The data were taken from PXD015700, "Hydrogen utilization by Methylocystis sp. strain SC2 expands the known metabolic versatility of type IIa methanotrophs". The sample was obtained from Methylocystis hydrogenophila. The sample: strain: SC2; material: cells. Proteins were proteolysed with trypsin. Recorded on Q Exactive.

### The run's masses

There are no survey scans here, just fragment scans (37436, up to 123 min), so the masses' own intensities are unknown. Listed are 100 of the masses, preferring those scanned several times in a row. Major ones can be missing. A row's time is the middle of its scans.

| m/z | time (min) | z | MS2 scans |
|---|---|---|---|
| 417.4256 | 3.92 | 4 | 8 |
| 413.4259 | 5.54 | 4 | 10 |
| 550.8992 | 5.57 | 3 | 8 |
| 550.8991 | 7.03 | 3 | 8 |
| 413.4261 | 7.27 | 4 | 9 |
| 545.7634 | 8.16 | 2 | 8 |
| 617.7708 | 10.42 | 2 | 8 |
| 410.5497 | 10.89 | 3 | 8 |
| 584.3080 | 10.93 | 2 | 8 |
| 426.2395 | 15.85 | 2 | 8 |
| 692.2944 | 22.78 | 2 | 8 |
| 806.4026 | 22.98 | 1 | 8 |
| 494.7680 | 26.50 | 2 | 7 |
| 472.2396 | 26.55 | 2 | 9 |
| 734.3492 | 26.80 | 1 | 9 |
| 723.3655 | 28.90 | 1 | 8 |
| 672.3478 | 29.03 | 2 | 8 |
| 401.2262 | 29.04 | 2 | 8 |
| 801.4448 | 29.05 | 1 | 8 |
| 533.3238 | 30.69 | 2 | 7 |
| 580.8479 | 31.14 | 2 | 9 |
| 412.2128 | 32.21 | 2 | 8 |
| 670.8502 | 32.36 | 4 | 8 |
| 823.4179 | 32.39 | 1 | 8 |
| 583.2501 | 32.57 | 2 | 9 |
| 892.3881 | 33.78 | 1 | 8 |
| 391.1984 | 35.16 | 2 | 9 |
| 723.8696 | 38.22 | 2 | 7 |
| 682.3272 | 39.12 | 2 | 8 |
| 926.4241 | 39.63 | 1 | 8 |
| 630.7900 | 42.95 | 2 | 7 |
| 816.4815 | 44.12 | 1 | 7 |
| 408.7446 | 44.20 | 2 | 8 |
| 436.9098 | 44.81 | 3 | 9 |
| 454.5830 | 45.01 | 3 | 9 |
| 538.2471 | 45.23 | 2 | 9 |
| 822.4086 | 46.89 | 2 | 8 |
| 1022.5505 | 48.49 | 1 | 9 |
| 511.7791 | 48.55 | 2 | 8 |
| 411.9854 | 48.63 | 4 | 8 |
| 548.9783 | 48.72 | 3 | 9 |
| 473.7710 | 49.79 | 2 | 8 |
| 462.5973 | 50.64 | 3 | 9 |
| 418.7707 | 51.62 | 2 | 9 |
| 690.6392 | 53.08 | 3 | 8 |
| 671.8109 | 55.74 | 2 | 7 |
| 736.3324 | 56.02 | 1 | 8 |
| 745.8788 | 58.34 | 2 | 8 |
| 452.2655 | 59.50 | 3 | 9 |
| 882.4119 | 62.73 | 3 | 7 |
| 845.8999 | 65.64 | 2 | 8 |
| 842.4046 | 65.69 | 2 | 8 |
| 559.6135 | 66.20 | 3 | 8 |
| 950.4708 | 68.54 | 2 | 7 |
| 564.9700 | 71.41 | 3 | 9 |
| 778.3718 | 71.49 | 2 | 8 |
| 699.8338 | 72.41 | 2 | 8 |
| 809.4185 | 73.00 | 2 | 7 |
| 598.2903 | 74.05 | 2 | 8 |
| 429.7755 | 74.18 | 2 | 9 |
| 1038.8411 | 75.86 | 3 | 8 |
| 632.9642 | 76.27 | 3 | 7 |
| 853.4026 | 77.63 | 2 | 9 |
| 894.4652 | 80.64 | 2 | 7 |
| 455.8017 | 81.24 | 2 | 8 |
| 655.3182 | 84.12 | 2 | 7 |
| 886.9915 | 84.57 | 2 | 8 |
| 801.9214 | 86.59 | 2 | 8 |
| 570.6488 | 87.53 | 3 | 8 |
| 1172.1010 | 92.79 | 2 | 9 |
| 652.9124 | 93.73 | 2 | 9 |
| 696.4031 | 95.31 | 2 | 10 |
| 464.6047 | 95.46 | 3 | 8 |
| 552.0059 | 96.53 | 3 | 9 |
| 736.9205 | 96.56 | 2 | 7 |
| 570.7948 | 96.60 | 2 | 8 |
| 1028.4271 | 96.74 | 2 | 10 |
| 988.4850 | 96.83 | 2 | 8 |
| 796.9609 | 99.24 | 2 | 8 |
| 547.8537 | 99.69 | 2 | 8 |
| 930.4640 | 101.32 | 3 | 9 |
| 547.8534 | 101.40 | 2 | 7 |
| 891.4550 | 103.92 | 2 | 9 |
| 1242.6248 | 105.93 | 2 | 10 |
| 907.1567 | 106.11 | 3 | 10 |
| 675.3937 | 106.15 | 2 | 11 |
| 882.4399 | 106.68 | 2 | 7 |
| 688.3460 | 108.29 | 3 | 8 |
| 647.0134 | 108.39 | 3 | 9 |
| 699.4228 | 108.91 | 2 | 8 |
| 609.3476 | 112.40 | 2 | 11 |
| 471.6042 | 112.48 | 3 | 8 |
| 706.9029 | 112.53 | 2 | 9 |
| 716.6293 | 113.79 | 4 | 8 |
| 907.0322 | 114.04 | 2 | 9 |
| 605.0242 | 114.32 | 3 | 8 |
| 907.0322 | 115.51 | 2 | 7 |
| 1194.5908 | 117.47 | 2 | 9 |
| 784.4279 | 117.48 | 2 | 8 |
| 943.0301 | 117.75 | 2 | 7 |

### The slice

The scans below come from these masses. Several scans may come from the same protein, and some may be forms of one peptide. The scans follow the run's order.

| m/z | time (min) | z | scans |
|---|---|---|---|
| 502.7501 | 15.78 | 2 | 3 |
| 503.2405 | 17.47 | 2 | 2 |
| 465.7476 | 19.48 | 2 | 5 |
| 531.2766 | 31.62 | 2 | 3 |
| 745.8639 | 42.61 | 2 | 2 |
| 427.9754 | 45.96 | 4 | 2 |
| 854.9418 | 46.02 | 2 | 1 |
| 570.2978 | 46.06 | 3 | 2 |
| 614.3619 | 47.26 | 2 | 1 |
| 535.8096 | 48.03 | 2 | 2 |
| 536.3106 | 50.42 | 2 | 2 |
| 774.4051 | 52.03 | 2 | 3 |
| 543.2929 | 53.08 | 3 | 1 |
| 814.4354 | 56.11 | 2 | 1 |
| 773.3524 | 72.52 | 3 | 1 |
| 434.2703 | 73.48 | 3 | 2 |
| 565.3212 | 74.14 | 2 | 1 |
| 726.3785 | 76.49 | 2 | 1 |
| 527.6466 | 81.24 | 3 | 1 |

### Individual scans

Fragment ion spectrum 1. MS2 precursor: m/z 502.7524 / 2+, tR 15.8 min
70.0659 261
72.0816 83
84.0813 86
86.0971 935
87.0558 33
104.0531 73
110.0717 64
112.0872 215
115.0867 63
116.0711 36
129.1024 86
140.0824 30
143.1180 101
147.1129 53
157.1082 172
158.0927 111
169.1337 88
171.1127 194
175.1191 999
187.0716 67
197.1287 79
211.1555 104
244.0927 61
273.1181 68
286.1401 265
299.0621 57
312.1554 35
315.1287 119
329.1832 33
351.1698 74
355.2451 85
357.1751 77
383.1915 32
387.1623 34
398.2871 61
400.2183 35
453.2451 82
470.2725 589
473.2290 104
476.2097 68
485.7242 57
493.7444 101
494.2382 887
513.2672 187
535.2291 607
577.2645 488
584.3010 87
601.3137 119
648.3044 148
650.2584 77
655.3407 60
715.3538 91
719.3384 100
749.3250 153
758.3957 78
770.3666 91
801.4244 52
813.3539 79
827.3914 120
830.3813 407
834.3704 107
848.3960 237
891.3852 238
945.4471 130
Peaks accounted for: {"y(1) +R": 175.1191, "y(4) +MND": 535.2291, "y(5) +D": 650.2584, "y(6) +V": 749.3250, "y(7) +V": 848.3960, "b(3) +RVV": 355.2451, "b(4) +D": 470.2725, "b(5) +M": 601.3137, "b(6) +N": 715.3538, "b(7) +D": 830.3813, "y(1)-H2O": 157.1082, "y(1)-NH3": 158.0927, "y(2)-NH3": 273.1181, "y(3)-NH3": 387.1623, "b(4)-NH3": 453.2451, "b(7)-NH3": 813.3539, "p-H2O(2+)": 493.7444, "p-NH3(2+)": 494.2382, "Imm-V": 72.0816, "Imm-N": 87.0558, "Imm-M": 104.0531, "Imm-R-NH3": 112.0872}
First choice: RVVDMNDR [0.99]
Protein: Formate--tetrahydrofolate ligase (fhs, A0A3G8M752, Methylocystis rosea)

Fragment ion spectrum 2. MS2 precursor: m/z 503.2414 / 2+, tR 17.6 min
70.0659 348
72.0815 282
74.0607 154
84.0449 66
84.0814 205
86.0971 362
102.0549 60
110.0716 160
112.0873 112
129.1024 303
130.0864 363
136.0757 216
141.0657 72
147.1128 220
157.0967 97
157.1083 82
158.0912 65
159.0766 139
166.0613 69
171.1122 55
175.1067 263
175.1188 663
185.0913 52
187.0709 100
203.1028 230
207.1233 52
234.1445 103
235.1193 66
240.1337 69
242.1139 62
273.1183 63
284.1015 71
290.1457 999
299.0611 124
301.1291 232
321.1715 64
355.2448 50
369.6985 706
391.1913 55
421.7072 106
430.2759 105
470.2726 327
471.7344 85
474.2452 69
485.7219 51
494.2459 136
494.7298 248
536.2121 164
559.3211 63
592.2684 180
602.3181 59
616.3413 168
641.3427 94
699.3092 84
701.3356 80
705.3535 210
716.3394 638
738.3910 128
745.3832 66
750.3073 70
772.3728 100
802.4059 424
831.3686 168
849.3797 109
Relative to scan 1, the neutral mass is about 0.98 Da heavier. Shared peaks include scan 1's b(3), b(4) and y(1). Shifted by that mass: scan 1's b(6) to 716.3394, b(7) to 831.3686, y(4) to 536.2121, y(6) to 750.3073, y(7) to 849.3797.
Peaks accounted for: {"y(1) +R": 175.1188, "y(2) +D": 290.1457, "y(4) +MN[Deamidated]": 536.2121, "y(6) +VD": 750.3073, "y(7) +V": 849.3797, "b(3) +RVV": 355.2448, "b(4) +D": 470.2726, "b(6) +MN[Deamidated]": 716.3394, "b(7) +D": 831.3686, "y(1)-H2O": 157.1083, "y(1)-NH3": 158.0912, "y(2)-NH3": 273.1183, "b(6)-NH3": 699.3092, "p-NH3(2+)": 494.7298, "Imm-V": 72.0815, "Imm-R-NH3": 112.0873}
First choice: RVVDMN[Deamidated]DR [0.99]
Protein: Formate--tetrahydrofolate ligase (fhs, A0A3G8M752, Methylocystis rosea)

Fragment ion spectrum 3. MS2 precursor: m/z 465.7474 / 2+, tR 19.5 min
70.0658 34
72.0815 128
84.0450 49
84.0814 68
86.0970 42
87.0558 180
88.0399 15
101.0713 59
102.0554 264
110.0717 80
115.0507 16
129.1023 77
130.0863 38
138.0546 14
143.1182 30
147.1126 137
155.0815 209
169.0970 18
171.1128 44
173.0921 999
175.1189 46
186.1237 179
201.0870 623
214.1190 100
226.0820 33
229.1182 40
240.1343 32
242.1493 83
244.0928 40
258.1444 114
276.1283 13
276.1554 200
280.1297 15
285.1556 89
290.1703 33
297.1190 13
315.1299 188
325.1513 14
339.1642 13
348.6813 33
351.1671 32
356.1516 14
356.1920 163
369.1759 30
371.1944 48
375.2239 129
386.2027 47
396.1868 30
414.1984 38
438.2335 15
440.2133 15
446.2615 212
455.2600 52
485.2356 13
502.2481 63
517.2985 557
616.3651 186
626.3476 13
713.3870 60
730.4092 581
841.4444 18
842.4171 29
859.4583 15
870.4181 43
Peaks accounted for: {"y(1) +K": 147.1126, "y(2) +E": 276.1554, "y(3) +V": 375.2239, "y(4) +A": 446.2615, "y(5) +A": 517.2985, "y(6) +V": 616.3651, "y(7) +N": 730.4092, "y(8) +E": 859.4583, "b(2) +AE": 201.0870, "b(3) +N": 315.1299, "b(4) +V": 414.1984, "b(5) +A": 485.2356, "y(1)-H2O": 129.1023, "y(1)-NH3": 130.0863, "y(2)-H2O": 258.1444, "y(7)-NH3": 713.3870, "y(8)-H2O": 841.4444, "b(3)-H2O": 297.1190, "b(4)-H2O": 396.1868, "a(2)": 173.0921, "a(4)": 386.2027, "int. VA-CO": 143.1182, "int. VA": 171.1128, "int. NV-CO": 186.1237, "int. NV": 214.1190, "int. EN-H2O": 226.0820, "int. VE": 229.1182, "int. VAA": 242.1493, "int. EN": 244.0928, "int. NVA": 285.1556, "int. NVAA": 356.1920, "int. AAVE": 371.1944, "Imm-V": 72.0815, "Imm-E-H2O": 84.0450, "Imm-K-NH3": 84.0814, "Imm-N": 87.0558, "Imm-E": 102.0554}
First choice: AENVAAVEK [0.99]
Protein: Formate--tetrahydrofolate ligase (fhs, A0A3G8M752, Methylocystis rosea)

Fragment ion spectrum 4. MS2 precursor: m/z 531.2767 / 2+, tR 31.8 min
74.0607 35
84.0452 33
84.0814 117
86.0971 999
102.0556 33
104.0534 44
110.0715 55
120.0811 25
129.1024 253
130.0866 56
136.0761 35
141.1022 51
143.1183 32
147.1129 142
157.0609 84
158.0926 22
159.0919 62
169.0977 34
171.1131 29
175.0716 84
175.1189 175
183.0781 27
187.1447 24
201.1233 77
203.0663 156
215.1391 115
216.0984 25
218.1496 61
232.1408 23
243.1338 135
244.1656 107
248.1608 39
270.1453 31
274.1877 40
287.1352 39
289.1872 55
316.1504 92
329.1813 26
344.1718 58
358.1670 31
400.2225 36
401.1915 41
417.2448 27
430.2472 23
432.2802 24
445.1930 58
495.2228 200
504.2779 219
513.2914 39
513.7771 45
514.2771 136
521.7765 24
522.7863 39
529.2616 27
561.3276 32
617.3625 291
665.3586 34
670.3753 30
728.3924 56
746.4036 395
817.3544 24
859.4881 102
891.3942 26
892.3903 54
Peaks accounted for: {"y(1) +K": 147.1129, "y(2) +A": 218.1496, "y(3) +A": 289.1872, "y(4) +Q": 417.2448, "y(5) +S": 504.2779, "y(6) +I": 617.3625, "y(7) +E": 746.4036, "y(8) +I": 859.4881, "y(8)(2+)": 430.2472, "b(2) +SD": 203.0663, "b(3) +I": 316.1504, "b(4) +E": 445.1930, "y(1)-H2O": 129.1024, "y(1)-NH3": 130.0866, "y(2)-NH3": 201.1233, "y(4)-NH3": 400.2225, "y(7)-H2O": 728.3924, "a(2)": 175.0716, "int. IE-CO": 215.1391, "int. SQ": 216.0984, "int. IE": 243.1338, "int. SQA": 287.1352, "int. ISQ": 329.1813, "Imm-E-H2O": 84.0452, "Imm-K-NH3": 84.0814, "Imm-L/I": 86.0971, "Imm-E": 102.0556}
First choice: SDIEISQAAK [0.99]
Protein: Formate--tetrahydrofolate ligase (fhs, A0A3G8M752, Methylocystis rosea)

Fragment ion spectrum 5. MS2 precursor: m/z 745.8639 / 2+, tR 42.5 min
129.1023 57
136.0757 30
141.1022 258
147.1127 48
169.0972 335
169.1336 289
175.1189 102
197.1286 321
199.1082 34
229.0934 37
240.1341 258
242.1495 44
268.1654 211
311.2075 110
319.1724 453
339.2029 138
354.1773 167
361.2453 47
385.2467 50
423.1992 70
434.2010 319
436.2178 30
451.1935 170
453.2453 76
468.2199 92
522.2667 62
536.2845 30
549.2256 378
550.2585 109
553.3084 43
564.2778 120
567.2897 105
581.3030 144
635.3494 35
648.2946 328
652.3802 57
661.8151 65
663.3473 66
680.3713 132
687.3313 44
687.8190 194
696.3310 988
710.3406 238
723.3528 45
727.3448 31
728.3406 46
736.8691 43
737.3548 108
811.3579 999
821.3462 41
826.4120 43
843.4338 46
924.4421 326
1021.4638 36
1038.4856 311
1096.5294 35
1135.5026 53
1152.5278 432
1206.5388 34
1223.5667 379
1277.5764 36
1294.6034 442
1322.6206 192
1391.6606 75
Peaks accounted for: {"y(1) +R": 175.1189, "y(3) +SG": 319.1724, "y(4) +D": 434.2010, "y(5) +D": 549.2256, "y(6) +V": 648.2946, "y(7) +Y": 811.3579, "y(8) +I": 924.4421, "y(9) +N": 1038.4856, "y(10) +N": 1152.5278, "y(11) +A": 1223.5667, "y(12) +A": 1294.6034, "y(13) +P": 1391.6606, "y(13)(2+)": 696.3310, "b(2) +VP": 197.1286, "b(3) +A": 268.1654, "b(4) +A": 339.2029, "b(5) +N": 453.2453, "b(6) +N": 567.2897, "b(7) +I": 680.3713, "b(8) +Y": 843.4338, "y(9)-NH3": 1021.4638, "y(10)-NH3": 1135.5026, "y(11)-NH3": 1206.5388, "y(12)-NH3": 1277.5764, "y(13)-H2O(2+)": 687.3313, "y(13)-NH3(2+)": 687.8190, "b(5)-NH3": 436.2178, "b(6)-NH3": 550.2585, "b(7)-NH3": 663.3473, "b(8)-NH3": 826.4120, "a(2)": 169.1336, "a(4)": 311.2075, "a(7)": 652.3802, "p-NH3(2+)": 737.3548, "int. PA-CO": 141.1022, "int. PA": 169.0972, "int. NN": 229.0934, "int. PAA": 240.1341, "int. PAAN": 354.1773, "int. PAANN": 468.2199, "int. PAANNI": 581.3030, "Imm-Y": 136.0757}
First choice: VPAANNIYVDDSGR [0.99]
Protein: Formate--tetrahydrofolate ligase (fhs, A0A3G8M752, Methylocystis rosea)

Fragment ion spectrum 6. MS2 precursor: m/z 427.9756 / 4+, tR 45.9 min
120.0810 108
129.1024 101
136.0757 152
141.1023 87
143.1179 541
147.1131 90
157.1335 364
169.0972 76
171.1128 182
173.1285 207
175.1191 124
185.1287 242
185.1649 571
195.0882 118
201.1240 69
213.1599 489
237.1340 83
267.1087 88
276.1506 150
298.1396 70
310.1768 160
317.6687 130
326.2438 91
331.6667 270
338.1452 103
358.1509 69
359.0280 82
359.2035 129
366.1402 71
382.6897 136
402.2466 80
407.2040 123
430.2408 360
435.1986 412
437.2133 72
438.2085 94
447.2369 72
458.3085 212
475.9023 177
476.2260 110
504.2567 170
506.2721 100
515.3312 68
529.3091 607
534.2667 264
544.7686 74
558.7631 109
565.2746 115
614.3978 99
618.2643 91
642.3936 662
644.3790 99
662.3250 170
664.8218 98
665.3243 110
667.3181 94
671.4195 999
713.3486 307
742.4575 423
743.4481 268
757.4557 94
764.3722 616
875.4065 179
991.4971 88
Peaks accounted for: {"y(1) +K": 147.1131, "y(2) +Y": 310.1768, "y(3) +H": 447.2369, "y(4) +G": 504.2567, "y(5) +Y": 667.3181, "y(6) +P": 764.3722, "y(6)(2+)": 382.6897, "y(8) +VQ": 991.4971, "y(11)(2+) +AEH": 664.8218, "y(12)(2+) +P": 713.3486, "y(12)(3+)": 475.9023, "b(2) +LG": 171.1128, "y(1)-H2O": 129.1024, "y(7)-NH3": 875.4065, "y(7)-NH3(2+)": 438.2085, "a(2)": 143.1179, "int. PAE": 298.1396, "int. AEH": 338.1452, "int. YGH": 358.1509, "int. PAEH": 435.1986, "int. AEHV": 437.2133, "int. PAEHV": 534.2667, "int. PYGHY": 618.2643, "int. PAEHVQ": 662.3250, "Imm-Y": 136.0757, "y(11)(2+) isotope": 665.3243}
First choice: LGIPAEHVQPYGHYK [0.99]
Protein: Formate--tetrahydrofolate ligase (fhs, A0A3G8M752, Methylocystis rosea)
Probable co-eluting peptide: VLIVAPSR (2+, m/z 427.78): y(1) 175.1191, b(2) 213.1599, b(3) 326.2438, y(3) 359.2035, y(4) 430.2408, y(5) 529.3091, y(6) 642.3936

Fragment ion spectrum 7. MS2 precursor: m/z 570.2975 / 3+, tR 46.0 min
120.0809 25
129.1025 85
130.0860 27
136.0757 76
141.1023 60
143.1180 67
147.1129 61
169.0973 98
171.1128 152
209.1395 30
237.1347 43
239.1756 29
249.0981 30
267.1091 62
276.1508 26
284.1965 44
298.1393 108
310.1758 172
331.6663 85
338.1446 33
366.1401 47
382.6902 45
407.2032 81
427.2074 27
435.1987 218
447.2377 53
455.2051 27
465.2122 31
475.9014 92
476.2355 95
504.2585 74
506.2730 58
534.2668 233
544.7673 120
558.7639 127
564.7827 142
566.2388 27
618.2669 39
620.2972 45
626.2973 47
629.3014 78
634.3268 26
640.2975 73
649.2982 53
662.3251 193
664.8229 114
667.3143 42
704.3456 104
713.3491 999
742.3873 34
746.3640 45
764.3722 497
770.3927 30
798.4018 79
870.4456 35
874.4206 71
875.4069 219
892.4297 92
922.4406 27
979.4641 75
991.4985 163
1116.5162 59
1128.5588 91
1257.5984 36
The same neutral mass as scan 6, at another charge and at about the same time. Recurring here: that scan's y(4), y(5), y(6), y(6)(2+), y(8), y(11)(2+), y(12)(2+) and y(12)(3+).
Peaks accounted for: {"y(1) +K": 147.1129, "y(2) +Y": 310.1758, "y(3) +H": 447.2377, "y(4) +G": 504.2585, "y(5) +Y": 667.3143, "y(6) +P": 764.3722, "y(6)(2+)": 382.6902, "y(7) +Q": 892.4297, "y(8) +V": 991.4985, "y(9) +H": 1128.5588, "y(9)(2+)": 564.7827, "y(10) +E": 1257.5984, "y(10)(2+)": 629.3014, "y(11)(2+) +A": 664.8229, "y(12)(2+) +P": 713.3491, "y(12)(3+)": 475.9014, "y(14)(2+) +GI": 798.4018, "b(2) +LG": 171.1128, "b(3) +I": 284.1965, "y(1)-H2O": 129.1025, "y(1)-NH3": 130.0860, "y(7)-NH3": 875.4069, "y(10)-H2O(2+)": 620.2972, "y(12)-H2O(2+)": 704.3456, "a(2)": 143.1180, "int. PA-CO": 141.1023, "int. PA": 169.0973, "int. HV-CO": 209.1395, "int. HV": 237.1347, "int. EH-H2O": 249.0981, "int. EH": 267.1091, "int. PAE": 298.1393, "int. AEH": 338.1446, "int. PAEH": 435.1987, "int. PYGH": 455.2051, "int. PAEHV": 534.2668, "int. PYGHY": 618.2669, "int. PAEHVQ": 662.3251, "Imm-Y": 136.0757, "y(12)(3+) isotope": 476.2355}
First choice: LGIPAEHVQPYGHYK [0.99]
Protein: Formate--tetrahydrofolate ligase (fhs, A0A3G8M752, Methylocystis rosea)

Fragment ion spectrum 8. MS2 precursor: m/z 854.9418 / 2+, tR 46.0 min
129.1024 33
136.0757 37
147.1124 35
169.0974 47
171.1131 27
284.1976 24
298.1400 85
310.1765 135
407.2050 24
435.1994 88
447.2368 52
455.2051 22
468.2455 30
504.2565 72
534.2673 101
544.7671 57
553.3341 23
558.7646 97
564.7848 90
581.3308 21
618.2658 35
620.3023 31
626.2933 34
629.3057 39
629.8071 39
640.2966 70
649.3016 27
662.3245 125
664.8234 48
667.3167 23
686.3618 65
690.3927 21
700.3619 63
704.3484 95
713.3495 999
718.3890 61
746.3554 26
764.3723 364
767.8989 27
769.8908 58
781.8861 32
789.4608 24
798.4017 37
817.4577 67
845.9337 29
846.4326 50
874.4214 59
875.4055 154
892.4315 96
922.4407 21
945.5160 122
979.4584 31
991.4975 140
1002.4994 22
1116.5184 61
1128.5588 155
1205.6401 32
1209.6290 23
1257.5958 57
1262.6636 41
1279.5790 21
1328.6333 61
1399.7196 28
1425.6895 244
Same neutral mass as scan 7, at another charge and at about the same time. The peaks in common include that scan's y(8), y(9), y(9)(2+), y(10), y(10)(2+), y(11)(2+), y(12)(2+) and y(14)(2+).
Peaks accounted for: {"y(1) +K": 147.1124, "y(2) +Y": 310.1765, "y(3) +H": 447.2368, "y(4) +G": 504.2565, "y(5) +Y": 667.3167, "y(6) +P": 764.3723, "y(7) +Q": 892.4315, "y(8) +V": 991.4975, "y(9) +H": 1128.5588, "y(9)(2+)": 564.7848, "y(10) +E": 1257.5958, "y(10)(2+)": 629.3057, "y(11) +A": 1328.6333, "y(11)(2+)": 664.8234, "y(12) +P": 1425.6895, "y(12)(2+)": 713.3495, "y(13)(2+) +I": 769.8908, "y(14)(2+) +G": 798.4017, "b(2) +LG": 171.1131, "b(3) +I": 284.1976, "b(6) +PAE": 581.3308, "b(7) +H": 718.3890, "b(8) +V": 817.4577, "b(9) +Q": 945.5160, "b(11) +PY": 1205.6401, "b(12) +G": 1262.6636, "b(13) +H": 1399.7196, "b(13)(2+)": 700.3619, "b(14)(2+) +Y": 781.8861, "y(1)-H2O": 129.1024, "y(7)-NH3": 875.4055, "y(10)-H2O(2+)": 620.3023, "y(12)-H2O(2+)": 704.3484, "a(6)": 553.3341, "a(7)": 690.3927, "a(8)": 789.4608, "p-H2O(2+)": 845.9337, "p-NH3(2+)": 846.4326, "int. PA": 169.0974, "int. PAE": 298.1400, "int. PAEH": 435.1994, "int. PYGH": 455.2051, "int. PAEHV": 534.2673, "int. PYGHY": 618.2658, "int. PAEHVQ": 662.3245, "Imm-Y": 136.0757, "y(10)(2+) isotope": 629.8071}
First choice: LGIPAEHVQPYGHYK [0.99]
Protein: Formate--tetrahydrofolate ligase (fhs, A0A3G8M752, Methylocystis rosea)

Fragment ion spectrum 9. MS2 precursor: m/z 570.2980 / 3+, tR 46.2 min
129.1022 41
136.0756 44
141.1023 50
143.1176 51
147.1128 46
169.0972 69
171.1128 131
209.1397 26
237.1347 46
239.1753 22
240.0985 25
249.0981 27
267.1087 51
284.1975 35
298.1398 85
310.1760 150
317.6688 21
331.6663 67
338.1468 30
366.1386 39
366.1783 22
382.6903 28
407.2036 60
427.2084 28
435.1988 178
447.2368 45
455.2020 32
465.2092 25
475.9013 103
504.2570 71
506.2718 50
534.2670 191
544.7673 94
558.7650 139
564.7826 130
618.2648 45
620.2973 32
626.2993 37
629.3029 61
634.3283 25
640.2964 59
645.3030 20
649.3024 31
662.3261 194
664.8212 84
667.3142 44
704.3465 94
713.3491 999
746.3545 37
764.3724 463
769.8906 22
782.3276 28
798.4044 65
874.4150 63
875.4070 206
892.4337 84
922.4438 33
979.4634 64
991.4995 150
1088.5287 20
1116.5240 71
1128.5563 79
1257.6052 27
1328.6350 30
The same neutral mass as scan 6, at another charge and at about the same time. Shared peaks include scan 6's y(4), y(5), y(6), y(6)(2+), y(8), y(11)(2+), y(12)(2+) and y(12)(3+).
Peaks accounted for: {"y(1) +K": 147.1128, "y(2) +Y": 310.1760, "y(3) +H": 447.2368, "y(4) +G": 504.2570, "y(5) +Y": 667.3142, "y(6) +P": 764.3724, "y(6)(2+)": 382.6903, "y(7) +Q": 892.4337, "y(8) +V": 991.4995, "y(9) +H": 1128.5563, "y(9)(2+)": 564.7826, "y(10) +E": 1257.6052, "y(10)(2+)": 629.3029, "y(11) +A": 1328.6350, "y(11)(2+)": 664.8212, "y(12)(2+) +P": 713.3491, "y(12)(3+)": 475.9013, "y(13)(2+) +I": 769.8906, "y(14)(2+) +G": 798.4044, "b(2) +LG": 171.1128, "b(3) +I": 284.1975, "y(1)-H2O": 129.1022, "y(7)-NH3": 875.4070, "y(10)-H2O(2+)": 620.2973, "y(12)-H2O(2+)": 704.3465, "a(2)": 143.1176, "int. PA-CO": 141.1023, "int. PA": 169.0972, "int. HV-CO": 209.1397, "int. HV": 237.1347, "int. EH-H2O": 249.0981, "int. EH": 267.1087, "int. PAE": 298.1398, "int. AEH": 338.1468, "int. EHV": 366.1783, "int. PAEH": 435.1988, "int. PYGH": 455.2020, "int. PAEHV": 534.2670, "int. PYGHY": 618.2648, "int. PAEHVQ": 662.3261, "Imm-Y": 136.0756}
First choice: LGIPAEHVQPYGHYK [0.99]
Protein: Formate--tetrahydrofolate ligase (fhs, A0A3G8M752, Methylocystis rosea)

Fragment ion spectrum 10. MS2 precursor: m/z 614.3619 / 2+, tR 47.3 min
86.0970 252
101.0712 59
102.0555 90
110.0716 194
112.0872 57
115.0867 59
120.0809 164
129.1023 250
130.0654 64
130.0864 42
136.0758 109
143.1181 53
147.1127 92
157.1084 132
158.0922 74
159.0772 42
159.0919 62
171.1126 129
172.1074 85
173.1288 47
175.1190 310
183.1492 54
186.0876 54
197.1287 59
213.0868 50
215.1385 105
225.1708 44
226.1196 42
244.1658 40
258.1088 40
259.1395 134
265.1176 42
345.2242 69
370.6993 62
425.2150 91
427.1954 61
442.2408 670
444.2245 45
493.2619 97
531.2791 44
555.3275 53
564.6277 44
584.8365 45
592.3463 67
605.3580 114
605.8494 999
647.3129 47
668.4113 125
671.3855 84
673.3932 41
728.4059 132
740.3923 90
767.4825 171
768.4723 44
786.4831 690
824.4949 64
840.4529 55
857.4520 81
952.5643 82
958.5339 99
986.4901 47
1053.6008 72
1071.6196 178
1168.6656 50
Peaks accounted for: {"y(1) +R": 175.1190, "y(6)": 673.3932, "y(7) +I": 786.4831, "y(9) +GD": 958.5339, "y(10) +L": 1071.6196, "b(4)": 442.2408, "b(5) +I": 555.3275, "b(7) +VI": 767.4825, "b(8) +G": 824.4949, "b(9) +Q": 952.5643, "b(10) +T": 1053.6008, "y(1)-H2O": 157.1084, "y(1)-NH3": 158.0922, "y(2)-NH3": 259.1395, "y(4)-NH3": 444.2245, "y(7)-H2O": 768.4723, "b(4)-NH3": 425.2150, "p-H2O(2+)": 605.3580, "p-NH3(2+)": 605.8494, "int. LG-CO": 143.1181, "int. LG": 171.1126, "int. GQ": 186.0876, "Imm-L/I": 86.0970, "Imm-Q": 101.0712, "Imm-R-NH3": 112.0872}
First choice: RLGDIVIGQTR [0.98]
Protein: Formate--tetrahydrofolate ligase (fhs, A0A3G8M752, Methylocystis rosea)

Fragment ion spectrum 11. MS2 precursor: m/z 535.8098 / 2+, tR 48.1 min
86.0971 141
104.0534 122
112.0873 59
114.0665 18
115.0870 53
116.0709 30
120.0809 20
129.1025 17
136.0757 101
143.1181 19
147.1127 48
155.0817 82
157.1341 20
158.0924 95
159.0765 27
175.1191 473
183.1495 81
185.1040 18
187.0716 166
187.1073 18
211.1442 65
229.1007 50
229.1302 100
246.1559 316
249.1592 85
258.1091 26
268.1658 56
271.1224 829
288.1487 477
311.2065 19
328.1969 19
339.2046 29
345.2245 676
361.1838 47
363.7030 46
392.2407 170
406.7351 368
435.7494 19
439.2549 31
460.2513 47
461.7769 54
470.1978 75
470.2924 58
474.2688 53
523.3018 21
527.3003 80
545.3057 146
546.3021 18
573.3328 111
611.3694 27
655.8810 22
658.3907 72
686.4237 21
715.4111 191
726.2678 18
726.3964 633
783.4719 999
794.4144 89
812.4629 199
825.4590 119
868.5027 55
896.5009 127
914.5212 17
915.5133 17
Peaks accounted for: {"y(1) +R": 175.1191, "y(2) +A": 246.1559, "y(3) +V": 345.2245, "y(4) +D": 460.2513, "y(5) +I": 573.3328, "y(6) +I": 686.4237, "y(7) +P": 783.4719, "y(7)(2+)": 392.2407, "y(8)(2+) +R": 470.2924, "b(2) +MR": 288.1487, "b(5) +PII": 611.3694, "b(6) +D": 726.3964, "b(6)(2+)": 363.7030, "b(7) +V": 825.4590, "b(8) +A": 896.5009, "y(1)-NH3": 158.0924, "y(2)-NH3": 229.1302, "y(3)-NH3": 328.1969, "y(8)-NH3(2+)": 461.7769, "b(2)-NH3": 271.1224, "a(8)": 868.5027, "p-NH3(2+)": 527.3003, "int. PI-CO": 183.1495, "int. PI": 211.1442, "int. PIID": 439.2549, "Imm-L/I": 86.0971, "Imm-M": 104.0534, "Imm-R-NH3": 112.0873}
First choice: MRPIIDVAR [0.99]
Protein: Formate--tetrahydrofolate ligase (fhs, A0A3G8M752, Methylocystis rosea)

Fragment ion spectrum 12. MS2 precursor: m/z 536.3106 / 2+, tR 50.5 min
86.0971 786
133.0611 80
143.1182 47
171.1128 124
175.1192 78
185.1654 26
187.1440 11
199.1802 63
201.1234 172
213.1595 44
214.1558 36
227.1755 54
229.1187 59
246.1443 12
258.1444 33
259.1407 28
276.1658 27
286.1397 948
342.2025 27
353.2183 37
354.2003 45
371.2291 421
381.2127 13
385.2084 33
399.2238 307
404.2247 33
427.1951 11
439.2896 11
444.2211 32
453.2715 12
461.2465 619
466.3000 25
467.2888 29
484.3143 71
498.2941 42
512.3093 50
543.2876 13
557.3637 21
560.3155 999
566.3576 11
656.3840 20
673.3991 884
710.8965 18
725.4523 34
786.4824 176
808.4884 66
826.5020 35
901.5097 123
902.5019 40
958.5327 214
Against scan 10, this peptide measures about 156.10 Da lighter. Recurring here: that scan's y(1), y(6), y(7) and y(9). Shifted by that mass: that scan's b(4) to 286.1397 (b(3) here), b(5) to 399.2238 (b(4) here).
Peaks accounted for: {"y(1) +R": 175.1192, "y(2) +T": 276.1658, "y(3) +Q": 404.2247, "y(4) +G": 461.2465, "y(6) +VI": 673.3991, "y(7) +I": 786.4824, "y(8) +D": 901.5097, "y(9) +G": 958.5327, "b(2) +LG": 171.1128, "b(3) +D": 286.1397, "b(4) +I": 399.2238, "b(5) +V": 498.2941, "y(2)-NH3": 259.1407, "y(4)-NH3": 444.2211, "b(4)-H2O": 381.2127, "a(2)": 143.1182, "a(3)": 258.1444, "a(4)": 371.2291, "int. IV-CO": 185.1654, "int. DI-CO": 201.1234, "int. IV": 213.1595, "int. DI": 229.1187, "int. GDIV": 385.2084, "Imm-L/I": 86.0971}
First choice: LGDIVIGQTR [0.99]
Protein: Formate--tetrahydrofolate ligase (fhs, A0A3G8M752, Methylocystis rosea)

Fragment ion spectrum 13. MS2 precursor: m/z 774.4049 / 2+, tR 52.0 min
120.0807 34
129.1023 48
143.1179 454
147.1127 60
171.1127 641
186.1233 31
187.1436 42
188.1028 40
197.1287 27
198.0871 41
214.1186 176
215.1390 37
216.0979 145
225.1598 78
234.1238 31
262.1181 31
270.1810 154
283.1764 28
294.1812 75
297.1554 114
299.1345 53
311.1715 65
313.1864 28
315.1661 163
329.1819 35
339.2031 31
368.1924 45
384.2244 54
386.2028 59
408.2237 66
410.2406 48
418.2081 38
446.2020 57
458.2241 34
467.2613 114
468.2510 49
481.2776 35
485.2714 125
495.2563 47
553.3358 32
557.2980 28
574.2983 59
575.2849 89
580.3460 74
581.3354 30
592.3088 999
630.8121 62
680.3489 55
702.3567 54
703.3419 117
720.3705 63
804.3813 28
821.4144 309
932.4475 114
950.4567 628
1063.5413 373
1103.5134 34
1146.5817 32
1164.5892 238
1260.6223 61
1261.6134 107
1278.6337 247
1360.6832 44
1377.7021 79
Peaks accounted for: {"y(1) +K": 147.1127, "y(2) +F": 294.1812, "y(3) +N": 408.2237, "y(4) +S": 495.2563, "y(5) +P": 592.3088, "y(6) +Q": 720.3705, "y(7) +T": 821.4144, "y(8) +E": 950.4567, "y(9) +I": 1063.5413, "y(10) +T": 1164.5892, "y(11) +N": 1278.6337, "y(12) +V": 1377.7021, "b(2) +AV": 171.1127, "b(3) +V": 270.1810, "b(4) +N": 384.2244, "b(5) +T": 485.2714, "y(1)-H2O": 129.1023, "y(5)-H2O": 574.2983, "y(5)-NH3": 575.2849, "y(6)-H2O": 702.3567, "y(6)-NH3": 703.3419, "y(7)-NH3": 804.3813, "y(8)-H2O": 932.4475, "y(10)-H2O": 1146.5817, "y(11)-H2O": 1260.6223, "y(11)-NH3": 1261.6134, "y(11)-H2O(2+)": 630.8121, "y(12)-NH3": 1360.6832, "y(12)-H2O(2+)": 680.3489, "b(5)-H2O": 467.2613, "b(6)-H2O": 580.3460, "a(2)": 143.1179, "int. VN-CO": 186.1233, "int. TI-CO": 187.1436, "int. NT-CO": 188.1028, "int. TI-H2O": 197.1287, "int. NT-H2O": 198.0871, "int. VN": 214.1186, "int. TI": 215.1390, "int. NT": 216.0979, "int. NF-CO": 234.1238, "int. NF": 262.1181, "int. VNT-H2O": 297.1554, "int. PSN": 299.1345, "int. NTI-H2O": 311.1715, "int. VVN": 313.1864, "int. VNT": 315.1661, "int. NTI": 329.1819, "int. PSNF": 446.2020, "int. NTIE": 458.2241, "Imm-F": 120.0807}
First choice: AVVNTIETQPSNFK [0.99]
Protein: Formate--tetrahydrofolate ligase (fhs, A0A3G8M752, Methylocystis rosea)

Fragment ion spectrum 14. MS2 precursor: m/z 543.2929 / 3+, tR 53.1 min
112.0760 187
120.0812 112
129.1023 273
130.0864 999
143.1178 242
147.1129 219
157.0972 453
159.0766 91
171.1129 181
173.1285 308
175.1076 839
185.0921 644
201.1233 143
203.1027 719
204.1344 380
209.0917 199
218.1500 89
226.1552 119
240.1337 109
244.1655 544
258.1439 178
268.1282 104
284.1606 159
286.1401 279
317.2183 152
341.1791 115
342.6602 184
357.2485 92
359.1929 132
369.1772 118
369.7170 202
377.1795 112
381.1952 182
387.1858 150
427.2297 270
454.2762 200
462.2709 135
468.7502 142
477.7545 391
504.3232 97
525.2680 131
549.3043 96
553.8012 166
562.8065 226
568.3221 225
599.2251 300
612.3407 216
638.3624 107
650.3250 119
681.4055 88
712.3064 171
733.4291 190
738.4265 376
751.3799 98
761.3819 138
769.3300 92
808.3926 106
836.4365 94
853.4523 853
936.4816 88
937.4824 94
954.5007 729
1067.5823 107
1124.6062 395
Peaks accounted for: {"y(1) +K": 147.1129, "y(2) +G": 204.1344, "y(3) +I": 317.2183, "y(4) +H": 454.2762, "y(5) +N": 568.3221, "y(6) +L": 681.4055, "y(7) +G": 738.4265, "y(7)(2+)": 369.7170, "y(8) +D": 853.4523, "y(8)(2+)": 427.2297, "y(9) +T": 954.5007, "y(9)(2+)": 477.7545, "y(10) +L": 1067.5823, "y(11) +G": 1124.6062, "y(11)(2+)": 562.8065, "y(12)(2+) +V": 612.3407, "b(2) +TT": 203.1027, "y(1)-H2O": 129.1023, "y(1)-NH3": 130.0864, "y(9)-H2O": 936.4816, "y(9)-NH3": 937.4824, "y(9)-H2O(2+)": 468.7502, "y(11)-H2O(2+)": 553.8012, "b(2)-H2O": 185.0921, "b(3)-H2O": 286.1401, "b(4)-H2O": 387.1858, "a(2)": 175.1076, "int. GL-CO": 143.1178, "int. VG": 157.0972, "int. GL": 171.1129, "int. TV-CO": 173.1285, "int. TV": 201.1233, "int. TVG-H2O": 240.1337, "int. TVG": 258.1439, "int. TTVG": 359.1929}
First choice: TTTTVGLTDGLNHIGK [0.99]
Protein: Formate--tetrahydrofolate ligase (fhs, A0A3G8M752, Methylocystis rosea)
Probable co-eluting peptide: GSMHGEIGQTQFLPK (3+, m/z 543.94): y(2) 244.1655, y(3) 357.2485, b(6) 599.2251, b(7) 712.3064, y(6) 733.4291, b(8) 769.3300

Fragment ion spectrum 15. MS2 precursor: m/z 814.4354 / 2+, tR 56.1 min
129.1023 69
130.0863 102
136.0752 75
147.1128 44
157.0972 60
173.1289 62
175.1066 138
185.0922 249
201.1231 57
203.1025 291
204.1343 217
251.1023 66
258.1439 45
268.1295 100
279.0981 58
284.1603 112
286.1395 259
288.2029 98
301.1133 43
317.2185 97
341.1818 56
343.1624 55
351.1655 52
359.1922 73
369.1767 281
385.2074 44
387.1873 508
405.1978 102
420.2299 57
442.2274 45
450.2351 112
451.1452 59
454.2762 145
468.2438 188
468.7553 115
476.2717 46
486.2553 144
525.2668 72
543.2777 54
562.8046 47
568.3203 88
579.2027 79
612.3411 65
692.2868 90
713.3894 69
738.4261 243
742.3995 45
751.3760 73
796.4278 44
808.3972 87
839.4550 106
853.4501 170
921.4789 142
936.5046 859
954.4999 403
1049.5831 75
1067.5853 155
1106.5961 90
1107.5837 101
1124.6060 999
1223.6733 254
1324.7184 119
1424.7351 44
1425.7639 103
Same neutral mass as scan 14, at another charge, but 3 min later. Recurring here: scan 14's y(5), y(7), y(8), y(9), y(10), y(11), y(11)(2+) and y(12)(2+).
Peaks accounted for: {"y(1) +K": 147.1128, "y(2) +G": 204.1343, "y(3) +I": 317.2185, "y(4) +H": 454.2762, "y(5) +N": 568.3203, "y(7) +GL": 738.4261, "y(8) +D": 853.4501, "y(9) +T": 954.4999, "y(10) +L": 1067.5853, "y(11) +G": 1124.6060, "y(11)(2+)": 562.8046, "y(12) +V": 1223.6733, "y(12)(2+)": 612.3411, "y(13) +T": 1324.7184, "y(14) +T": 1425.7639, "y(14)(2+)": 713.3894, "b(2) +TT": 203.1025, "b(4) +TT": 405.1978, "b(14)": 1424.7351, "y(1)-H2O": 129.1023, "y(1)-NH3": 130.0863, "y(10)-H2O": 1049.5831, "y(11)-H2O": 1106.5961, "y(11)-NH3": 1107.5837, "b(2)-H2O": 185.0922, "b(3)-H2O": 286.1395, "b(4)-H2O": 387.1873, "b(5)-H2O": 486.2553, "b(6)-H2O": 543.2777, "a(2)": 175.1066, "int. VG": 157.0972, "int. TV-CO": 173.1289, "int. TV": 201.1231, "int. TVG": 258.1439, "int. TTVG": 359.1922}
First choice: TTTTVGLTDGLNHIGK [0.99]
Protein: Formate--tetrahydrofolate ligase (fhs, A0A3G8M752, Methylocystis rosea)
Probable co-eluting peptide: DYGDQLPPPGLYHR (2+, m/z 814.39): b(2) 279.0981, b(4) 451.1452, b(5) 579.2027, b(6) 692.2868, y(6) 742.3995, y(7) 839.4550, y(8) 936.5046

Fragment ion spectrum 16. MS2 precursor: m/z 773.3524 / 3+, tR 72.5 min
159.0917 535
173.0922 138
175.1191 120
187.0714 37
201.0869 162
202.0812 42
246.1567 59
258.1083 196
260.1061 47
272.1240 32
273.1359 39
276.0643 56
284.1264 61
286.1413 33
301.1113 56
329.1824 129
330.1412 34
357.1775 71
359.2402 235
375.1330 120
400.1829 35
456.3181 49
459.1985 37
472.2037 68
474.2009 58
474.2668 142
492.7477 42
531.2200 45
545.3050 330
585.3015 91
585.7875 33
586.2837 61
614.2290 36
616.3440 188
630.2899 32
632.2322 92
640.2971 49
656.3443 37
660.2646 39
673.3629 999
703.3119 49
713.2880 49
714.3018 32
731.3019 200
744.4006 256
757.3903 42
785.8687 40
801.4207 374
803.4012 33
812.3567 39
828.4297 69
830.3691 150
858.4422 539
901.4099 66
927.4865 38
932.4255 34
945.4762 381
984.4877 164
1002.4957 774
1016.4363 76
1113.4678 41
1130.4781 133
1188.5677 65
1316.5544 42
Peaks accounted for: {"y(1) +R": 175.1191, "y(2) +A": 246.1567, "y(3) +L": 359.2402, "y(4) +D": 474.2668, "y(5) +A": 545.3050, "y(6) +A": 616.3440, "y(7) +G": 673.3629, "y(8) +A": 744.4006, "y(9) +G": 801.4207, "y(10) +G": 858.4422, "y(11) +S": 945.4762, "y(12) +G": 1002.4957, "y(13) +W": 1188.5677, "b(2) +AE": 201.0869, "b(3) +G": 258.1083, "b(4) +V": 357.1775, "b(5) +D": 472.2037, "b(6) +C[Carbamidomethyl]": 632.2322, "b(7) +V": 731.3019, "b(8) +V": 830.3691, "b(9) +A": 901.4099, "b(10) +D": 1016.4363, "b(11) +N": 1130.4781, "b(12) +W": 1316.5544, "y(12)-H2O": 984.4877, "y(12)-H2O(2+)": 492.7477, "y(13)-H2O(2+)": 585.7875, "y(13)-NH3(2+)": 586.2837, "y(17)-NH3(2+)": 785.8687, "b(6)-H2O": 614.2290, "b(7)-H2O": 713.2880, "b(8)-H2O": 812.3567, "a(2)": 173.0922, "a(4)": 329.1824, "a(7)": 703.3119, "int. EG": 187.0714, "int. GSG": 202.0812, "int. C[Carbamidomethyl]V": 260.1061, "int. GVD": 272.1240, "int. DC[Carbamidomethyl]": 276.0643, "int. EGV": 286.1413, "int. VDC[Carbamidomethyl]": 375.1330, "int. VADN": 400.1829, "int. VDC[Carbamidomethyl]V": 474.2009, "Imm-W": 159.0917}
First choice: AEGVDC[Carbamidomethyl]VVADNWGSGGAGAADLAR [0.99]
Protein: a variant or close relative of Formate--tetrahydrofolate ligase (fhs, A0A3G8M752, Methylocystis rosea)

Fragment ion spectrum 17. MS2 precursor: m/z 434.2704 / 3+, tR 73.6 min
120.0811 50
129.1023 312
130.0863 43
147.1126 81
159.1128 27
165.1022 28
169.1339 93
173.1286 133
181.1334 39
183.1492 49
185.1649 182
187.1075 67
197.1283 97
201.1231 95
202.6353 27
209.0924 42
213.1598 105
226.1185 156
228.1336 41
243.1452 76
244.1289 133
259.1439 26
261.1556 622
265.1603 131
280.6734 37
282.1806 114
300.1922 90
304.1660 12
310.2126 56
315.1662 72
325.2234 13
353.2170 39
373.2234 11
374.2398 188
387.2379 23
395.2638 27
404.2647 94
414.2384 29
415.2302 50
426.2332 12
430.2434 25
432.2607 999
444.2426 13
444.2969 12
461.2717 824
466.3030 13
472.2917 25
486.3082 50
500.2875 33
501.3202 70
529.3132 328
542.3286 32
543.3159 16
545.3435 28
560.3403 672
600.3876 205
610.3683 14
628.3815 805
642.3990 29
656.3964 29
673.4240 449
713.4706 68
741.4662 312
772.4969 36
Peaks accounted for: {"y(1) +K": 147.1126, "y(2) +N": 261.1556, "y(3) +I": 374.2398, "y(4) +S": 461.2717, "y(5) +V": 560.3403, "y(5)(2+)": 280.6734, "y(6) +L": 673.4240, "y(7) +V": 772.4969, "b(4)": 432.2607, "b(5) +P": 529.3132, "b(5)(2+)": 265.1603, "b(6) +V": 628.3815, "b(7) +L": 741.4662, "y(1)-H2O": 129.1023, "y(1)-NH3": 130.0863, "y(2)-H2O": 243.1452, "y(2)-NH3": 244.1289, "y(4)-NH3": 444.2426, "y(5)-H2O": 542.3286, "y(5)-NH3": 543.3159, "y(6)-NH3": 656.3964, "b(2)-NH3": 259.1439, "b(4)-NH3": 415.2302, "b(6)-H2O": 610.3683, "a(4)": 404.2647, "a(5)": 501.3202, "a(6)": 600.3876, "a(7)": 713.4706, "int. VS-CO": 159.1128, "int. VP-CO": 169.1339, "int. SI-CO": 173.1286, "int. VL-CO": 185.1649, "int. VS": 187.1075, "int. VP": 197.1283, "int. SI": 201.1231, "int. VL": 213.1598, "int. IN": 228.1336, "int. LVS-H2O": 282.1806, "int. LVS": 300.1922, "int. FGV": 304.1660, "int. PVL": 310.2126, "int. SIN": 315.1662, "int. GVPV": 353.2170, "Imm-F": 120.0811}
First choice: KFGVPVLVSINK [0.95]
Protein: Formate--tetrahydrofolate ligase (fhs, A0A3G8M752, Methylocystis rosea)

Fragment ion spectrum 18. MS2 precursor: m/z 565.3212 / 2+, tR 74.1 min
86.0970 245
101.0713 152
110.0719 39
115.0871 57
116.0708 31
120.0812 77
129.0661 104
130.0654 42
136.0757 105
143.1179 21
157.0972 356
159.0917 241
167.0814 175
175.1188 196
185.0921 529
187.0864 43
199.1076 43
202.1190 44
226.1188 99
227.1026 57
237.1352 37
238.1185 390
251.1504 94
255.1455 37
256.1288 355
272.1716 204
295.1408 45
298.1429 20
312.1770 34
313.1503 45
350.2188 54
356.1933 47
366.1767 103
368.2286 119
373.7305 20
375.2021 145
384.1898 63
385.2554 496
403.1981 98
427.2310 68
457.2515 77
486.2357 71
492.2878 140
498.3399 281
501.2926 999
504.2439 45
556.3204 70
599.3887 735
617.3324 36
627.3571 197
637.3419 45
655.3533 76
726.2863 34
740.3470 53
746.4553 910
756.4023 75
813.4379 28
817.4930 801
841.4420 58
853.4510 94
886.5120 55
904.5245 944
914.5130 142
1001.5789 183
Peaks accounted for: {"y(1) +R": 175.1188, "y(3) +PI": 385.2554, "y(4) +I": 498.3399, "y(5) +T": 599.3887, "y(6) +F": 746.4553, "y(6)(2+)": 373.7305, "y(7) +A": 817.4930, "y(8) +S": 904.5245, "y(9) +P": 1001.5789, "y(9)(2+)": 501.2926, "b(2) +GA": 129.0661, "b(3) +P": 226.1188, "b(4) +S": 313.1503, "b(5) +A": 384.1898, "y(3)-NH3": 368.2286, "y(8)-H2O": 886.5120, "y(9)-H2O(2+)": 492.2878, "b(4)-H2O": 295.1408, "b(5)-H2O": 366.1767, "a(2)": 101.0713, "a(5)": 356.1933, "p-H2O(2+)": 556.3204, "int. PS-CO": 157.0972, "int. PS-H2O": 167.0814, "int. PS": 185.0921, "int. APS-H2O": 238.1185, "int. APS": 256.1288, "int. PSAF": 403.1981, "int. PSAFT": 504.2439, "int. PSAFTI": 617.3324, "Imm-L/I": 86.0970, "Imm-F": 120.0812}
First choice: GAPSAFTIPIR [0.98]
Protein: Formate--tetrahydrofolate ligase (fhs, A0A3G8M752, Methylocystis rosea)

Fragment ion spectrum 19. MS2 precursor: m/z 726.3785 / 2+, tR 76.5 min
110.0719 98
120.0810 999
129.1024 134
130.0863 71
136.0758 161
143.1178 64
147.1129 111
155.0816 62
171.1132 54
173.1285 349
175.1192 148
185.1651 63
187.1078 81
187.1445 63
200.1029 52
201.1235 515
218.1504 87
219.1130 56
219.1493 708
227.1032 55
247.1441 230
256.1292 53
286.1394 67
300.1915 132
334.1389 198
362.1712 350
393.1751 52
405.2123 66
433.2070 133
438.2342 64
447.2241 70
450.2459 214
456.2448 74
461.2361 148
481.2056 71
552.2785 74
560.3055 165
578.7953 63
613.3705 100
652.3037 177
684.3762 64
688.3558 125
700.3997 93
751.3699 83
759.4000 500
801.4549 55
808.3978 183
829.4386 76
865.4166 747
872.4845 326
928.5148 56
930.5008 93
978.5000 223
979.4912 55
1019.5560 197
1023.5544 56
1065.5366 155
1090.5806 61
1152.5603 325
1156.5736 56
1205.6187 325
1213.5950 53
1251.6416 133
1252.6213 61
Peaks accounted for: {"y(1) +R": 175.1192, "y(4) +GFA": 450.2459, "y(6) +SN[Deamidated]": 652.3037, "y(7) +V": 751.3699, "y(8) +G": 808.3978, "y(9) +G": 865.4166, "y(9)(2+)": 433.2070, "y(10) +L": 978.5000, "y(11) +S": 1065.5366, "y(12) +S": 1152.5603, "y(13) +V": 1251.6416, "b(2) +SI": 201.1235, "b(3) +V": 300.1915, "b(5)-H2O": 456.2448, "a(2)": 173.1285, "int. LG-CO": 143.1178, "int. LG": 171.1132, "int. VS": 187.1078, "int. FA": 219.1130, "Imm-F": 120.0810}
First choice: SIVSSLGGVSN[Deamidated]GFAR [0.98]
Protein: Formate--tetrahydrofolate ligase (fhs, A0A3G8M752, Methylocystis rosea)

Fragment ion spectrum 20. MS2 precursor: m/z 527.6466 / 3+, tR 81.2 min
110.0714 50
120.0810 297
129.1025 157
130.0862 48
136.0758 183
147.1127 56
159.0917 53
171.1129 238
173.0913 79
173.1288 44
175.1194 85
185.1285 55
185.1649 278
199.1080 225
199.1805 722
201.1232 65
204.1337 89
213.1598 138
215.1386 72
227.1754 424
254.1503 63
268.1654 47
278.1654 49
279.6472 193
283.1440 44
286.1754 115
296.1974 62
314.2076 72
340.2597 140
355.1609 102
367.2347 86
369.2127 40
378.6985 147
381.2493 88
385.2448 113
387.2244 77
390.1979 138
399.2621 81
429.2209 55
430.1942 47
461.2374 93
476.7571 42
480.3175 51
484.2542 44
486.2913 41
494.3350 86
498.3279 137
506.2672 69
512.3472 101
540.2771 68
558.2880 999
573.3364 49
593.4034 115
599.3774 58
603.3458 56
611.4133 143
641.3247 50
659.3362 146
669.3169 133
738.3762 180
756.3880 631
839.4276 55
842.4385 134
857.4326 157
Peaks accounted for: {"y(1) +K": 147.1127, "y(2) +G": 204.1337, "y(4) +GE": 390.1979, "y(5) +A": 461.2374, "y(6) +P": 558.2880, "y(6)(2+)": 279.6472, "y(7) +T": 659.3362, "y(8) +P": 756.3880, "y(8)(2+)": 378.6985, "y(9) +T": 857.4326, "y(9)(2+)": 429.2209, "b(2) +LI": 227.1754, "b(3) +L": 340.2597, "b(6) +VTA": 611.4133, "y(1)-H2O": 129.1025, "y(1)-NH3": 130.0862, "y(6)-H2O": 540.2771, "y(7)-H2O": 641.3247, "y(8)-H2O": 738.3762, "y(9)-H2O": 839.4276, "y(10)-H2O(2+)": 476.7571, "b(6)-H2O": 593.4034, "a(2)": 199.1805, "int. TP-CO": 171.1129, "int. TA": 173.0913, "int. VT-CO": 173.1288, "int. AI": 185.1285, "int. LV-CO": 185.1649, "int. TP": 199.1080, "int. VT": 201.1232, "int. LV": 213.1598, "int. IT": 215.1386, "int. TAI-H2O": 268.1654, "int. TAI": 286.1754, "int. LVT-H2O": 296.1974, "int. LVT": 314.2076, "int. PAGE": 355.1609, "int. LVTA": 385.2448, "int. TAIT": 387.2244}
First choice: LILVTAITPTPAGEGK [0.99]
Protein: Formate--tetrahydrofolate ligase (fhs, A0A3G8M752, Methylocystis rosea)

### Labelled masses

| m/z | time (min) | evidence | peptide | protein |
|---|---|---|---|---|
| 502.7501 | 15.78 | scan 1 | RVVDMNDR | fhs |
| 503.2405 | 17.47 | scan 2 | RVVDMN[Deamidated]DR | fhs |
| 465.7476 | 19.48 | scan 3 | AENVAAVEK | fhs |
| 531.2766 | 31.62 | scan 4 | SDIEISQAAK | fhs |
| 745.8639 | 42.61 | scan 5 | VPAANNIYVDDSGR | fhs |
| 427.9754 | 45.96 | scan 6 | LGIPAEHVQPYGHYK | fhs |
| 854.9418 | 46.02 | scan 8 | LGIPAEHVQPYGHYK | fhs |
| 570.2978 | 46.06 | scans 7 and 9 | LGIPAEHVQPYGHYK | fhs |
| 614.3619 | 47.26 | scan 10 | RLGDIVIGQTR | fhs |
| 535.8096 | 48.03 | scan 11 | MRPIIDVAR | fhs |
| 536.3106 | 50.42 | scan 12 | LGDIVIGQTR | fhs |
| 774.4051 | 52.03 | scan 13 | AVVNTIETQPSNFK | fhs |
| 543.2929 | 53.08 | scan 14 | TTTTVGLTDGLNHIGK | fhs |
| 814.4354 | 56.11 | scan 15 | TTTTVGLTDGLNHIGK | fhs |
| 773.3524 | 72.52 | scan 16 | AEGVDC[Carbamidomethyl]VVADNWGSGGAGAADLAR | a variant or close relative of fhs |
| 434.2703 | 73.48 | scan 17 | KFGVPVLVSINK | fhs |
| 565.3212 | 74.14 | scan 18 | GAPSAFTIPIR | fhs |
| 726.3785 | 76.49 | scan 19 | SIVSSLGGVSN[Deamidated]GFAR | fhs |
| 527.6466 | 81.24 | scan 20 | LILVTAITPTPAGEGK | fhs |

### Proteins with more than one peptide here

- Scans 1, 2, 3, 4, 5, 6, 7, 8, 9, 10, 11, 12, 13, 14, 15, 16, 17, 18, 19 and 20: 15 peptides of Formate--tetrahydrofolate ligase (fhs, A0A3G8M752, Methylocystis rosea) or of its close relatives.